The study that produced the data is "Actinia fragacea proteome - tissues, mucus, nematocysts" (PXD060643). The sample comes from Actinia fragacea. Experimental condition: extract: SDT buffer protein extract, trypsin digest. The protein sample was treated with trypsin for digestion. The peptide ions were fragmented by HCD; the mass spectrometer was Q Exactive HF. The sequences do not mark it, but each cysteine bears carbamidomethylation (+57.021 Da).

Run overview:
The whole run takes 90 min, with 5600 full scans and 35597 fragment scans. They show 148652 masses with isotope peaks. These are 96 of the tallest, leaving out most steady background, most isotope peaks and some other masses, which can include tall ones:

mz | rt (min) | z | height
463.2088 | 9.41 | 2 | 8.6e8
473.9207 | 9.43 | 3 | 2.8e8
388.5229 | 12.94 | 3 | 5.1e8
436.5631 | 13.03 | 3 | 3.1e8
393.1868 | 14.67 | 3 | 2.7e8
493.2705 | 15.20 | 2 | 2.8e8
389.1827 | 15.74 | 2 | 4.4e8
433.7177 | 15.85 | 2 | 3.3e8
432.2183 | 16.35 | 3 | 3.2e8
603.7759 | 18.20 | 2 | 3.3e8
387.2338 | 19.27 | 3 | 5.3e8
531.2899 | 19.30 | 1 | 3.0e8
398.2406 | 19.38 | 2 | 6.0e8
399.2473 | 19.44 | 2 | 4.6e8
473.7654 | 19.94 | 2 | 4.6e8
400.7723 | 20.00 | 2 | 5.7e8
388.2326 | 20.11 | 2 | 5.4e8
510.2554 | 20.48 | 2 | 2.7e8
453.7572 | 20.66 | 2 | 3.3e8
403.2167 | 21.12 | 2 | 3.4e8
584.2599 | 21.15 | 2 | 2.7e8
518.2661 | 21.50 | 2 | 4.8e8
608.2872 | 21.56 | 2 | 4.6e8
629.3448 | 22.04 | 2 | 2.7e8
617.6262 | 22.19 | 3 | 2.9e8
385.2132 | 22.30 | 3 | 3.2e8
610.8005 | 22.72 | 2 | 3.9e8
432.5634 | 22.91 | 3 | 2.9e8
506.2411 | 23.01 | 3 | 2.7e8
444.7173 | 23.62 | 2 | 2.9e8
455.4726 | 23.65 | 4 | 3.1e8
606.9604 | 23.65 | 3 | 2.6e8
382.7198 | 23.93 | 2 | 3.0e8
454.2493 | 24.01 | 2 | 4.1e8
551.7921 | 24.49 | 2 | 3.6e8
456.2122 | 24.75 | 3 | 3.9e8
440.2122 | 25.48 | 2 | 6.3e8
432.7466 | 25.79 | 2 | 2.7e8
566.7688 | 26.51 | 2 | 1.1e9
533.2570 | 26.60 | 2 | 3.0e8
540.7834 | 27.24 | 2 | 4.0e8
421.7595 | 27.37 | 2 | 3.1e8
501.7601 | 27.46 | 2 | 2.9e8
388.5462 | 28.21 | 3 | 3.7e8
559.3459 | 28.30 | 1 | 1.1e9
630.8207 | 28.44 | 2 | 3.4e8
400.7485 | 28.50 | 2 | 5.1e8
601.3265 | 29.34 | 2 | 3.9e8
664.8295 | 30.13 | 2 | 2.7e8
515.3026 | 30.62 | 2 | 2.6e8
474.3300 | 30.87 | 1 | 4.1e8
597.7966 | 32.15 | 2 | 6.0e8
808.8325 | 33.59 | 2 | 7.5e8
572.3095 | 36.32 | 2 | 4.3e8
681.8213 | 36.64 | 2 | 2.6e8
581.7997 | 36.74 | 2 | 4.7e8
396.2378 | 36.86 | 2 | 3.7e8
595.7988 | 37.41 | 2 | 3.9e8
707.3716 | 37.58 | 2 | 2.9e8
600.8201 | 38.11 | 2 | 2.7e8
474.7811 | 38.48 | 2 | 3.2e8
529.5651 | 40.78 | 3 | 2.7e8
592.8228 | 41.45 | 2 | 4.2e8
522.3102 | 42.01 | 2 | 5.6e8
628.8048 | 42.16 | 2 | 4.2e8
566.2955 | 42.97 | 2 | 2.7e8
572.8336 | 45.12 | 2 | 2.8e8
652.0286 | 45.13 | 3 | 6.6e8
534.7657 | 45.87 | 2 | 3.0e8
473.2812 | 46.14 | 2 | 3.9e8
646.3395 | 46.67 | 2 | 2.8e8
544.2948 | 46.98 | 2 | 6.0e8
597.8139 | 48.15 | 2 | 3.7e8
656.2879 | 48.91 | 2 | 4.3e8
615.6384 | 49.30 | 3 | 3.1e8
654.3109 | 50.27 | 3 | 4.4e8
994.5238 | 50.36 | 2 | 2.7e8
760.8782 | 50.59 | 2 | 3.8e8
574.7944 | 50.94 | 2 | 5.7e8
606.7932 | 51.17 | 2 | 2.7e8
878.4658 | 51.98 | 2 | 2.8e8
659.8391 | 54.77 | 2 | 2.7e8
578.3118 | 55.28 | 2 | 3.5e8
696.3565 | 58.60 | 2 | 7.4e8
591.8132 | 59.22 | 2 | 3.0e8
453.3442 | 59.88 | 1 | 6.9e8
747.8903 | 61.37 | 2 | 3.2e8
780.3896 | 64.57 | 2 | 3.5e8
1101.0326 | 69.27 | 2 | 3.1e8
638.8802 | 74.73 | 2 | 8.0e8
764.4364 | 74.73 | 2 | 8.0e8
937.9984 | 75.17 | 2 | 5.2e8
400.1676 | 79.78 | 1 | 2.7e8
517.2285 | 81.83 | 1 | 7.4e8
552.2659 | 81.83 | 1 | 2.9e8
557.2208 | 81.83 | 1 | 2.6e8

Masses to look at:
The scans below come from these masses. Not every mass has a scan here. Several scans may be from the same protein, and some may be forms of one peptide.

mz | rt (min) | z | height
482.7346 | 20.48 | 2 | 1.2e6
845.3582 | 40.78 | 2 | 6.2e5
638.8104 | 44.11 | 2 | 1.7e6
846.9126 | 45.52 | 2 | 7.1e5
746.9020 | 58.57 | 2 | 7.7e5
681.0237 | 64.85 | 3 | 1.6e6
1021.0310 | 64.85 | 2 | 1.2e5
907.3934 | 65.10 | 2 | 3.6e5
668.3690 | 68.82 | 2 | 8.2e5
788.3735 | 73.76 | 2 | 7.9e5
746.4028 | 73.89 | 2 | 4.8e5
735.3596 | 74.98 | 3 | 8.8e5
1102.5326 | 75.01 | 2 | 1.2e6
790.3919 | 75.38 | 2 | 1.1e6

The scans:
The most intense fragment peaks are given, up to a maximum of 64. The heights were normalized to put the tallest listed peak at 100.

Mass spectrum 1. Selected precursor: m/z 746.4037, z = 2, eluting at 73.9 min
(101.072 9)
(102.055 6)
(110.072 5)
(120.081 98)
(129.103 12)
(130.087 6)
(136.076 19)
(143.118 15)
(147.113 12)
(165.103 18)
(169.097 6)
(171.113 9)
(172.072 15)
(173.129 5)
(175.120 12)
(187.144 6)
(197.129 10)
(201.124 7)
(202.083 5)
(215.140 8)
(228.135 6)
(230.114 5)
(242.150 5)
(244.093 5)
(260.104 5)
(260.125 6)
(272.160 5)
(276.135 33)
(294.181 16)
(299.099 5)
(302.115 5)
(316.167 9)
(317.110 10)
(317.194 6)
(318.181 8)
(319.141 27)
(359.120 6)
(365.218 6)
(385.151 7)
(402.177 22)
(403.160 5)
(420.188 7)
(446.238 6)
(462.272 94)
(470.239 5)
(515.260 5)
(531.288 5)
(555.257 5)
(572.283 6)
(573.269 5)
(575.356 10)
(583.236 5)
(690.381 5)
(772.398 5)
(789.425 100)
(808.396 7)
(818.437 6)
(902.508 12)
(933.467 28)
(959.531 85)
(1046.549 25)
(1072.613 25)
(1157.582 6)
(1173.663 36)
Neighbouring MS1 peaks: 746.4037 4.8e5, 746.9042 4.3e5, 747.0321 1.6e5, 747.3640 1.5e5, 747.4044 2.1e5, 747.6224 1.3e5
Ion assignments: 147.113 y1 | 294.181 y2 | 365.218 y3 | 462.272 y4 | 575.356 y5 | 690.381 y6 | 818.437 y7 | 933.467 y8 | 1046.549 y9 | 171.113 b2 | 318.181 b3 | 446.238 b4 | 129.103 y1-H2O | 130.087 y1-NH3 | 1157.582 y10-NH3 | 143.118 a2 | 316.167 internal PAF | 359.120 internal DQD | 101.072 imm(Q) | 120.081 imm(F)
Interpretation: GLFQLDQDIPAFK (90%)

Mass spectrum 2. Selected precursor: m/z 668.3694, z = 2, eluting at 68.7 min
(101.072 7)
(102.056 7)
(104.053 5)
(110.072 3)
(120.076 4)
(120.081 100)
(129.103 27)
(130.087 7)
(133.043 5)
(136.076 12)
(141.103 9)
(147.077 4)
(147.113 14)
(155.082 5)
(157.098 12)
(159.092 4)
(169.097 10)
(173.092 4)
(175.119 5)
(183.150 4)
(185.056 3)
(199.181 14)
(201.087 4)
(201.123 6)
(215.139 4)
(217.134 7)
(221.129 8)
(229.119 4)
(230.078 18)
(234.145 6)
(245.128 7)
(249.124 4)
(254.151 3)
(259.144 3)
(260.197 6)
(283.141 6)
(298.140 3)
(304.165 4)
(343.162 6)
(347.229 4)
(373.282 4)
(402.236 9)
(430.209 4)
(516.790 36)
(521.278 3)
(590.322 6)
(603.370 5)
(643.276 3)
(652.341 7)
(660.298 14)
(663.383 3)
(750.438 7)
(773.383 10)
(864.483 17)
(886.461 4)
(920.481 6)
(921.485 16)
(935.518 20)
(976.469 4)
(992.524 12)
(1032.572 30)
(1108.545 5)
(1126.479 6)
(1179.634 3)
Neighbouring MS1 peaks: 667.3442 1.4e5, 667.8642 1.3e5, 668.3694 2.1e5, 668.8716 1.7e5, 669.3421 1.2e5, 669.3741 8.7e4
Ion assignments: 147.113 y1 | 260.197 y2 | 373.282 y3 | 603.370 y5 | 750.438 y6 | 864.483 y7 | 935.518 y8 | 1032.572 y9 | 516.790 y9++ | 1179.634 y10 | 590.322 y10++ | 157.098 b2 | 304.165 b3 | 130.087 y1-NH3 | 129.103 a2 | 141.103 internal PA-CO | 169.097 internal PA | 217.134 internal FP-CO | 221.129 internal FT-CO | 245.128 internal FP | 249.124 internal FT | 283.141 internal PAN | 430.209 internal FPAN | 660.298 internal PANFTQ[+0.9840] | 120.081 imm(F)
Interpretation: GVFPANFTQ[+0.9840]IIK (95%)

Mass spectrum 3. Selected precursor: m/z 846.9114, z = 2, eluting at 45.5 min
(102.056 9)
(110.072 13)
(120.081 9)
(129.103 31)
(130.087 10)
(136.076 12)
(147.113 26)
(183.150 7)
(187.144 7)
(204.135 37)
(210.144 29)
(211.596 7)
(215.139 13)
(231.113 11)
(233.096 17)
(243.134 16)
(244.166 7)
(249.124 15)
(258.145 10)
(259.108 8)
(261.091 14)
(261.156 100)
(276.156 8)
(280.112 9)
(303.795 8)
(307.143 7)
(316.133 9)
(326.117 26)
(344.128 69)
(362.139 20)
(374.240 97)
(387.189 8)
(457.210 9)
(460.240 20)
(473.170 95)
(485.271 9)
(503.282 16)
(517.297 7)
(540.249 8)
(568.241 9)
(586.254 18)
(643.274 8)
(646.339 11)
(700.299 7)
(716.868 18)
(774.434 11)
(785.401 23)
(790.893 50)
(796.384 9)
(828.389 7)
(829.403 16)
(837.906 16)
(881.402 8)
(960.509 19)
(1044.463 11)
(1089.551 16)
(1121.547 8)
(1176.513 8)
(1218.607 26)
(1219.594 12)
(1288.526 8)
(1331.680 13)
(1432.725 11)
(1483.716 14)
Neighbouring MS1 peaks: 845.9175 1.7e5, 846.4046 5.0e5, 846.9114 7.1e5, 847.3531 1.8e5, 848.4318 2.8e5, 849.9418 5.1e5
Ion assignments: 147.113 y1 | 276.156 y2 | 517.297 y4 | 646.339 y5 | 774.434 y6 | 960.509 y7 | 1089.551 y8 | 1218.607 y9 | 1331.680 y10 | 1432.725 y11 | 716.868 y11++ | 261.091 b2 | 362.139 b3 | 1176.513 b9 | 129.103 y1-H2O | 130.087 y1-NH3 | 258.145 y2-H2O | 387.189 y3-NH3 | 344.128 b3-H2O | 457.210 b4-H2O | 586.254 b5-H2O | 102.056 a1 | 233.096 a2 | 837.906 p-H2O++
Interpretation: EMTLEEWKEIQEK (99%)

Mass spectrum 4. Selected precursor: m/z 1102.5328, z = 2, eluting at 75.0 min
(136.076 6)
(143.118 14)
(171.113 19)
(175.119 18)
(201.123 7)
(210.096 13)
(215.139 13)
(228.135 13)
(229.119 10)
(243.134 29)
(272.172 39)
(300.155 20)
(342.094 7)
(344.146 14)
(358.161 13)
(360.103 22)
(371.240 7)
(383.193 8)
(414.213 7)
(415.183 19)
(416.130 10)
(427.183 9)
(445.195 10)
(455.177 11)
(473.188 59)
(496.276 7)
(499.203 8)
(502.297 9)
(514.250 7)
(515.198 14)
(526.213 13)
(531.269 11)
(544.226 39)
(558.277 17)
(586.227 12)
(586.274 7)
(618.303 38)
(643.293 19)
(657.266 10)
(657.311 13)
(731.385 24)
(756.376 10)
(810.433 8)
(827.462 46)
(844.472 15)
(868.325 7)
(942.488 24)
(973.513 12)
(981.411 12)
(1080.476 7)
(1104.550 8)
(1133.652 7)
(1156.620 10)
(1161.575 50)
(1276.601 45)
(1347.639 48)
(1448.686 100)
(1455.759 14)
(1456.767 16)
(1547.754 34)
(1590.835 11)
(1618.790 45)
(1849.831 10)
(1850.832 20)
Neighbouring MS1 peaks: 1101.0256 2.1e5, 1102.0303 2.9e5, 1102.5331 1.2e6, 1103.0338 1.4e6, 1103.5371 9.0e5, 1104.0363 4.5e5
Ion assignments: 175.119 y1 | 272.172 y2 | 371.240 y3 | 531.269 y4 | 618.303 y5 | 731.385 y6 | 844.472 y7 | 973.513 y8 | 1104.550 y9 | 1161.575 y10 | 1276.601 y11 | 1347.639 y12 | 1448.686 y13 | 1547.754 y14 | 1618.790 y15 | 243.134 b2 | 358.161 b3 | 473.188 b4 | 586.274 b5 | 657.311 b6 | 756.376 b7 | 455.177 b4-H2O | 215.139 a2 | 445.195 a4 | 558.277 a5 | 143.118 internal AV-CO | 171.113 internal AV | 201.123 internal VT | 229.119 internal DI | 300.155 internal DIA | 342.094 internal EDD-H2O | 344.146 internal DDI | 360.103 internal EDD | 415.183 internal DDIA
Interpretation: IEDDIAVTADGMELLSCVPR (99%)

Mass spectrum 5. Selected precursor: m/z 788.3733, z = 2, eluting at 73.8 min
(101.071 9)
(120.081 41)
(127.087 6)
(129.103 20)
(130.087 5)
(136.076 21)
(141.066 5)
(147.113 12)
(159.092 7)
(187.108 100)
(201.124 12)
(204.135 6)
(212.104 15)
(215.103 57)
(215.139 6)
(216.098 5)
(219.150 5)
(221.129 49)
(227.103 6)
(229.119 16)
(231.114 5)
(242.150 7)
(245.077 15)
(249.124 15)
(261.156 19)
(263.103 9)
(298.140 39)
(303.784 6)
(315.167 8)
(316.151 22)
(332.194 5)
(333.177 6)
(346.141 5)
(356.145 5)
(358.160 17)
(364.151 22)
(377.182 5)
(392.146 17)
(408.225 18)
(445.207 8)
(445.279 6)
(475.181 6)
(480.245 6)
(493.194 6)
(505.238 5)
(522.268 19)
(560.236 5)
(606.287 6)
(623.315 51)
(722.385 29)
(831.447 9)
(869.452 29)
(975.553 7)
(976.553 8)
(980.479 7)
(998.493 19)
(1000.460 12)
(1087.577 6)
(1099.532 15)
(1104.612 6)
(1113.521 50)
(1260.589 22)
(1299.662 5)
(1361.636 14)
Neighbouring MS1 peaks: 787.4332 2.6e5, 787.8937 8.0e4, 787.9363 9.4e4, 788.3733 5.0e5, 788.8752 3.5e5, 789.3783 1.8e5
Ion assignments: 147.113 y1 | 261.156 y2 | 408.225 y3 | 522.268 y4 | 623.315 y5 | 722.385 y6 | 869.452 y7 | 998.493 y8 | 1113.521 y9 | 1260.589 y10 | 1361.636 y11 | 215.103 b2 | 316.151 b3 | 129.103 y1-H2O | 130.087 y1-NH3 | 505.238 y4-NH3 | 606.287 y5-NH3 | 980.479 y8-H2O | 298.140 b3-H2O | 445.207 b4-H2O | 560.236 b5-H2O | 187.108 a2 | 201.124 internal VT | 216.098 internal TN | 221.129 internal TF-CO | 231.114 internal TF-H2O | 245.077 internal DE | 249.124 internal TF | 263.103 internal FD | 315.167 internal VTN | 346.141 internal TFD-H2O | 364.151 internal TFD | 392.146 internal FDE | 493.194 internal TFDE | 120.081 imm(F)
Interpretation: DVTFDEFVTNFNK (99%)

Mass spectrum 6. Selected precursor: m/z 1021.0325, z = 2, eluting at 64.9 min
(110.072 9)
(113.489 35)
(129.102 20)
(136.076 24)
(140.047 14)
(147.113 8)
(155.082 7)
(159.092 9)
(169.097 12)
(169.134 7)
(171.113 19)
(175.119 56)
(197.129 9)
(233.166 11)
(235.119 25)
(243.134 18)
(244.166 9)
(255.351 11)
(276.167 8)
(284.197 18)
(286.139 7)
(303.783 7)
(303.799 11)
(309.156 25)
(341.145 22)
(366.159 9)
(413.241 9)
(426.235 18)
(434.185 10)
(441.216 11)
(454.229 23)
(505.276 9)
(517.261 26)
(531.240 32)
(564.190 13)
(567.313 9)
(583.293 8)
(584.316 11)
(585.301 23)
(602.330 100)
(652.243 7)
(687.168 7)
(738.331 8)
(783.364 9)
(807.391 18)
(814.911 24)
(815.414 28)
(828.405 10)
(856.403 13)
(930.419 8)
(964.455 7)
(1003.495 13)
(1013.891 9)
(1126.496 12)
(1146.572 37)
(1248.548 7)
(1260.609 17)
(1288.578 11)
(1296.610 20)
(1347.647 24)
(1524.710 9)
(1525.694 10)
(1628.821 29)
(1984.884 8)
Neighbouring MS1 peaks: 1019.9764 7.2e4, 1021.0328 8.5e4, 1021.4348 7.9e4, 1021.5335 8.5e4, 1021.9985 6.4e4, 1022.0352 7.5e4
Ion assignments: 175.119 y1 | 807.391 y6 | 1146.572 y9 | 1260.609 y10 | 1347.647 y11 | 1628.821 y14 | 814.911 y14++ | 171.113 b2 | 284.197 b3 | 413.241 b4 | 341.145 internal NPE | 454.229 internal NPEI | 110.072 imm(H) | 815.414 y14++ 13C
Interpretation: AVLEPALSNPEISHFFNR (99%)

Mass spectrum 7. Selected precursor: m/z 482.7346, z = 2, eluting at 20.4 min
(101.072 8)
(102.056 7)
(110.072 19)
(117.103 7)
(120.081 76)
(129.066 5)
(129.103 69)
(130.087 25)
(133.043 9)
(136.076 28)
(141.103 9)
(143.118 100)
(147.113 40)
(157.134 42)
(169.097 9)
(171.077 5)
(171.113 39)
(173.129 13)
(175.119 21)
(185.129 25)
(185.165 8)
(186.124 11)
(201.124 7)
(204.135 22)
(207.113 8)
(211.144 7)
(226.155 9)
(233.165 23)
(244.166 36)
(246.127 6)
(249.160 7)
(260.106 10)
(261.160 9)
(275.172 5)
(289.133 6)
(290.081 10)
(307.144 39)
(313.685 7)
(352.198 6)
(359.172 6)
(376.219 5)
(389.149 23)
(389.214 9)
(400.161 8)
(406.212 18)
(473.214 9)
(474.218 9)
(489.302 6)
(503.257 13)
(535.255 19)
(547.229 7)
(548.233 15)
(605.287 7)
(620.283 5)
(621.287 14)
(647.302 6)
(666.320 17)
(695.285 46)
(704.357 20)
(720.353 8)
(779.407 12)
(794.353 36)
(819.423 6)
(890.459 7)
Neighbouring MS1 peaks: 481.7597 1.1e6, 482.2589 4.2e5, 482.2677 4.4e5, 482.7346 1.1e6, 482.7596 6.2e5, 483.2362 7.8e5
Ion assignments: 147.113 y1 | 307.144 y2 | 406.212 y3 | 535.255 y4 | 695.285 y5 | 794.353 y6 | 171.113 b2 | 129.103 y1-H2O | 130.087 y1-NH3 | 289.133 y2-H2O | 143.118 a2 | 474.218 p-NH3++ | 389.149 internal VCE | 102.056 imm(E) | 133.043 imm(C(cam))
Interpretation: GIVCEVCK (99%)

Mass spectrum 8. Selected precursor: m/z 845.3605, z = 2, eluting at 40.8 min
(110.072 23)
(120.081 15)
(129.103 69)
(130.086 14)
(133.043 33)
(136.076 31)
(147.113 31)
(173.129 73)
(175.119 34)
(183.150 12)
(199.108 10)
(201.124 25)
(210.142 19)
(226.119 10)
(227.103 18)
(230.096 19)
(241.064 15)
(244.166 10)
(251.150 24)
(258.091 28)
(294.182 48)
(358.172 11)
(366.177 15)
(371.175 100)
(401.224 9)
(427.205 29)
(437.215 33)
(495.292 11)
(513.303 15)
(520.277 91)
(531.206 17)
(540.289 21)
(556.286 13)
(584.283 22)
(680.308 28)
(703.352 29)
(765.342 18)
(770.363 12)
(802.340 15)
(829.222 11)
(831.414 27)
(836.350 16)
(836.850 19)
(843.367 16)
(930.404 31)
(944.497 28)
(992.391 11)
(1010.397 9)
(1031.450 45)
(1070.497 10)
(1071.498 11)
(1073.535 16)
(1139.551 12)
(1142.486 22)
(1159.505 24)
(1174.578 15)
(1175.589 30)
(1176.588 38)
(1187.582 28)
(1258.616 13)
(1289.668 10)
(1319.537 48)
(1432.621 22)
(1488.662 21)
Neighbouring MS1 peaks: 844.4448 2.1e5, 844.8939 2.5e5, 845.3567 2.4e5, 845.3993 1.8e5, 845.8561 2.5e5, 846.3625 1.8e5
Ion assignments: 147.113 y1 | 294.182 y2 | 520.277 y4 | 680.308 y5 | 843.367 y6 | 930.404 y7 | 1031.450 y8 | 1159.505 y9 | 1319.537 y10 | 1432.621 y11 | 765.342 y12++ | 258.091 b2 | 371.175 b3 | 531.206 b4 | 129.103 y1-H2O | 130.086 y1-NH3 | 1142.486 y9-NH3 | 992.391 b8-H2O | 133.043 a1 | 230.096 a2 | 836.350 p-H2O++ | 836.850 p-NH3++ | 199.108 internal PE-CO | 227.103 internal PE | 120.081 imm(F) | 136.076 imm(Y)
Interpretation: CPLCQTSYCPEFK (99%)

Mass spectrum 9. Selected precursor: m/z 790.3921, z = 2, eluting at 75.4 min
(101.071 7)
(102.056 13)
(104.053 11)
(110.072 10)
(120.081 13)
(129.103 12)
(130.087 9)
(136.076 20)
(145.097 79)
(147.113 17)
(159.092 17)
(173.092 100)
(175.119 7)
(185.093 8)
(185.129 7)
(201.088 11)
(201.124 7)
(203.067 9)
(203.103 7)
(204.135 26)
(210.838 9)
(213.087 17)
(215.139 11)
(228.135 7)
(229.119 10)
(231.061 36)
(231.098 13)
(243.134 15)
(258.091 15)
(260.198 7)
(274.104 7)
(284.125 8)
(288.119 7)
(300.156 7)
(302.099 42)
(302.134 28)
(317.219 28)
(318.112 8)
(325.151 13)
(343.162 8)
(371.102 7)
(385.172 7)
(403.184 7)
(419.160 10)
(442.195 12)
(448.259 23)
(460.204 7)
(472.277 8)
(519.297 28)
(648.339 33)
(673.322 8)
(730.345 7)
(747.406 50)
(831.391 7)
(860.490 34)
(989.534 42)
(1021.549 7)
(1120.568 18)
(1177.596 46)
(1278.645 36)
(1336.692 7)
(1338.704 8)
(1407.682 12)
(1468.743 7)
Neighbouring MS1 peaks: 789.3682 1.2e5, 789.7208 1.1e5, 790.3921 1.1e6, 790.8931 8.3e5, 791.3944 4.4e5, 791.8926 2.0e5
Ion assignments: 147.113 y1 | 204.135 y2 | 317.219 y3 | 448.259 y4 | 519.297 y5 | 648.339 y6 | 747.406 y7 | 860.490 y8 | 989.534 y9 | 1120.568 y10 | 1177.596 y11 | 1278.645 y12 | 1407.682 y13 | 173.092 b2 | 302.134 b3 | 403.184 b4 | 460.204 b5 | 129.103 y1-H2O | 130.087 y1-NH3 | 284.125 b3-H2O | 385.172 b4-H2O | 442.195 b5-H2O | 145.097 a2 | 201.088 internal AE | 201.124 internal VE-CO | 203.103 internal ET-CO | 213.087 internal ET-H2O | 215.139 internal Q[+0.9840]I-CO | 229.119 internal VE | 231.098 internal ET | 243.134 internal Q[+0.9840]I | 288.119 internal ETG | 300.156 internal VEA | 318.112 internal GMQ[+0.9840] | 419.160 internal ETGM | 102.056 imm(E) | 104.053 imm(M)
Interpretation: TAETGMQ[+0.9840]IVEAMLGK (99%)

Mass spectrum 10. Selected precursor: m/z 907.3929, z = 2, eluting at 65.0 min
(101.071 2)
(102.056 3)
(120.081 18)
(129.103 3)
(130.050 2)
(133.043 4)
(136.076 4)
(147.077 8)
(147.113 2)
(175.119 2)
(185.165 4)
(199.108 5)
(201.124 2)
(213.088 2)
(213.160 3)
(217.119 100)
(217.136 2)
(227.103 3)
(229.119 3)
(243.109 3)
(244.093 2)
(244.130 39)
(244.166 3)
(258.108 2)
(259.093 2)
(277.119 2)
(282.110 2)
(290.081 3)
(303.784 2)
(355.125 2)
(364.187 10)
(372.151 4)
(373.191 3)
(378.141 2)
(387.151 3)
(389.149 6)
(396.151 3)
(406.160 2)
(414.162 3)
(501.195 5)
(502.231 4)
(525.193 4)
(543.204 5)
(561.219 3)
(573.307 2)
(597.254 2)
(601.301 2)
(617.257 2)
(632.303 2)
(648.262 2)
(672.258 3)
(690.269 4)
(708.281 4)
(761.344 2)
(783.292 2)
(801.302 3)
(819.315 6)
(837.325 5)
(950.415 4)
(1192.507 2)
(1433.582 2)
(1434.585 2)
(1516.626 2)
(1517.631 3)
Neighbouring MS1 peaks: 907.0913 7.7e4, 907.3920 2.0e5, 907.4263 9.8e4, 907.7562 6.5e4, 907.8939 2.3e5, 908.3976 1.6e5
Ion assignments: 217.119 y2 | 364.187 y3 | 244.093 b3 | 561.219 b6 | 708.281 b7 | 837.325 b8 | 950.415 b9 | 1192.507 b11 | 199.108 y2-H2O | 414.162 b5-H2O | 543.204 b6-H2O | 690.269 b7-H2O | 819.315 b8-H2O | 1433.582 b13-NH3 | 102.056 a1 | 243.109 internal NQ | 258.108 internal QE | 259.093 internal EE | 277.119 internal EF | 372.151 internal NQE | 387.151 internal QEE | 406.160 internal EFE | 501.195 internal NQEE | 101.071 imm(Q) | 120.081 imm(F) | 1434.585 b13-NH3 13C
Interpretation: EGGSTEFEINQEEFPT (99%)

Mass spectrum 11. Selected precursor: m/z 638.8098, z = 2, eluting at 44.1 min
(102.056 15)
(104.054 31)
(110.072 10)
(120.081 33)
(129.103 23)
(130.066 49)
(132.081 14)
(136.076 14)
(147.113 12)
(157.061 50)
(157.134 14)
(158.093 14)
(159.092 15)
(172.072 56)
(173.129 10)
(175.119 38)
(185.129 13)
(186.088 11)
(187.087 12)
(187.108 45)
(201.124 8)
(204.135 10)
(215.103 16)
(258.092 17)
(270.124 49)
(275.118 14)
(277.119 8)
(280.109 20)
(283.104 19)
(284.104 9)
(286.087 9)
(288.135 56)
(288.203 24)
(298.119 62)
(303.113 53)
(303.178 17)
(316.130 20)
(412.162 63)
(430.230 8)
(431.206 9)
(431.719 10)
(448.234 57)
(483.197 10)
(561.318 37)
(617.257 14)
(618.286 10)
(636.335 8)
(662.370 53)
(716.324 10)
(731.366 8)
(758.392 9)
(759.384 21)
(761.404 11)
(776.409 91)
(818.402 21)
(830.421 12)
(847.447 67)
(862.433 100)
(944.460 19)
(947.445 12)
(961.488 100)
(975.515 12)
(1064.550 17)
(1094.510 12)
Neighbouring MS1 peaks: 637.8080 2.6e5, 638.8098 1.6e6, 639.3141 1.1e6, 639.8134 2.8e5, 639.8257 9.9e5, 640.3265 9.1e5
Ion assignments: 175.119 y1 | 288.203 y2 | 448.234 y3 | 561.318 y4 | 662.370 y5 | 776.409 y6 | 847.447 y7 | 961.488 y8 | 316.130 b2 | 158.093 y1-NH3 | 431.206 y3-NH3 | 758.392 y6-H2O | 759.384 y6-NH3 | 830.421 y7-NH3 | 944.460 y8-NH3 | 298.119 b2-H2O | 412.162 b3-H2O | 483.197 b4-H2O | 102.056 a1 | 288.135 a2 | 186.088 internal NA | 159.092 imm(W)
Interpretation: EWNANTICLR (99%)

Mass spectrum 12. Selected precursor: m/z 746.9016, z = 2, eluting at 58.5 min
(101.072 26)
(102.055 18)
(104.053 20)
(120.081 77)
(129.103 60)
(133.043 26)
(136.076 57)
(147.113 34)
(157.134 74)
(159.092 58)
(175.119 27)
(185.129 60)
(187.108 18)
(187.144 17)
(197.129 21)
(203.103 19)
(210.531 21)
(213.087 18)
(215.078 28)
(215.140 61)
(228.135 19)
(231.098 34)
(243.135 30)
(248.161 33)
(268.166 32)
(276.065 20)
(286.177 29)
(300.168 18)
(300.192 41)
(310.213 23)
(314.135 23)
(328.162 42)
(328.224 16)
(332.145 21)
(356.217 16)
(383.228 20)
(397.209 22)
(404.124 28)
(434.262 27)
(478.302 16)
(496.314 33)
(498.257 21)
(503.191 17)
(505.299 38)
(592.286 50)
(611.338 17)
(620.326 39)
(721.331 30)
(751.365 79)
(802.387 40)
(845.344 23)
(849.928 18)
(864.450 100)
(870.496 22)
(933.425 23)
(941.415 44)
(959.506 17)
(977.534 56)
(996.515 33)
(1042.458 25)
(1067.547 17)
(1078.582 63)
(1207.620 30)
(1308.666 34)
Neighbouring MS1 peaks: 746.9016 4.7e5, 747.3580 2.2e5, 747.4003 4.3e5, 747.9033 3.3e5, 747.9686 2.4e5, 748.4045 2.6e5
Ion assignments: 147.113 y1 | 248.161 y2 | 434.262 y4 | 505.299 y5 | 620.326 y6 | 751.365 y7 | 864.450 y8 | 977.534 y9 | 1078.582 y10 | 1207.620 y11 | 1308.666 y12 | 185.129 b2 | 286.177 b3 | 129.103 y1-H2O | 268.166 b3-H2O | 397.209 b4-H2O | 498.257 b5-H2O | 611.338 b6-H2O | 157.134 a2 | 310.213 internal TLL-H2O | 314.135 internal TET-H2O | 328.224 internal TLL | 332.145 internal TET | 102.055 imm(E) | 104.053 imm(M)
Interpretation: ALTETLLMDASVTK (99%)

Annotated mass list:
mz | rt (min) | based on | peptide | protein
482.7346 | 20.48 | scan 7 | GIVCEVCK | Coatomer subunit alpha (A0A6P8HXX5)
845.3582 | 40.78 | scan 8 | CPLCQTSYCPEFK | Coatomer subunit alpha (A0A6P8HXX5)
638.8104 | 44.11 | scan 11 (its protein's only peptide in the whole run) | EWNANTICLR | Coadhesin-like (A0A6P8J2A1) (rests on one peptide)
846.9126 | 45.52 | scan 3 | EMTLEEWKEIQEK | Plasminogen activator inhibitor 1 RNA-binding protein-like isoform X1 (A0A6P8IIE3)
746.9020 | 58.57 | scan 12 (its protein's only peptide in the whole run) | ALTETLLMDASVTK | alkaline phosphatase (A0A6P8HNK8) (rests on one peptide)
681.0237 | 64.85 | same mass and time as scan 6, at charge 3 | AVLEPALSNPEISHFFNR | Xaa-Pro dipeptidase (A0A6P8HKP6)
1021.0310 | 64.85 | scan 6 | AVLEPALSNPEISHFFNR | Xaa-Pro dipeptidase (A0A6P8HKP6)
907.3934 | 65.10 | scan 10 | EGGSTEFEINQEEFPT | Plasminogen activator inhibitor 1 RNA-binding protein-like isoform X1 (A0A6P8IIE3)
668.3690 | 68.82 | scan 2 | GVFPANFTQ[+0.9840]IIK | Myc box-dependent-interacting protein 1-like (A0A6P8IHH7)
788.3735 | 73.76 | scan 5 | DVTFDEFVTNFNK | Myc box-dependent-interacting protein 1-like (A0A6P8IHH7)
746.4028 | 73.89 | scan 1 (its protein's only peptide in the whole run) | GLFQLDQDIPAFK | Exportin-1 (A0A6P8I9B7) (rests on one peptide)
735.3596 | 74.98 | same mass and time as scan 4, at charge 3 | IEDDIAVTADGMELLSCVPR | Xaa-Pro dipeptidase (A0A6P8HKP6)
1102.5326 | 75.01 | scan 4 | IEDDIAVTADGMELLSCVPR | Xaa-Pro dipeptidase (A0A6P8HKP6)
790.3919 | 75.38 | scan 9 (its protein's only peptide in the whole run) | TAETGMQ[+0.9840]IVEAMLGK | Arginase (A0A6P8IYM1) (rests on one peptide)

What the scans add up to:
- Scans 2 and 5: 2 peptides of Myc box-dependent-interacting protein 1-like (LOC116301335, A0A6P8IHH7, Actinia tenebrosa). These scans cover residues 44-56 and 452-463 of its 464 residues.
- Scans 3 and 10: 2 peptides of Plasminogen activator inhibitor 1 RNA-binding protein-like isoform X1 (LOC116301688, A0A6P8IIE3, Actinia tenebrosa). These scans cover residues 264-276 and 386-401 of its 402 residues.
- Scans 4 and 6: 2 peptides of Xaa-Pro dipeptidase (LOC116293104, A0A6P8HKP6, Actinia tenebrosa). These scans cover residues 419-436 and 450-469 of its 495 residues.
- Scans 7 and 8: 2 peptides of Coatomer subunit alpha (LOC116294130, A0A6P8HXX5, Actinia tenebrosa). These scans cover residues 1185-1205 of its 1224 residues.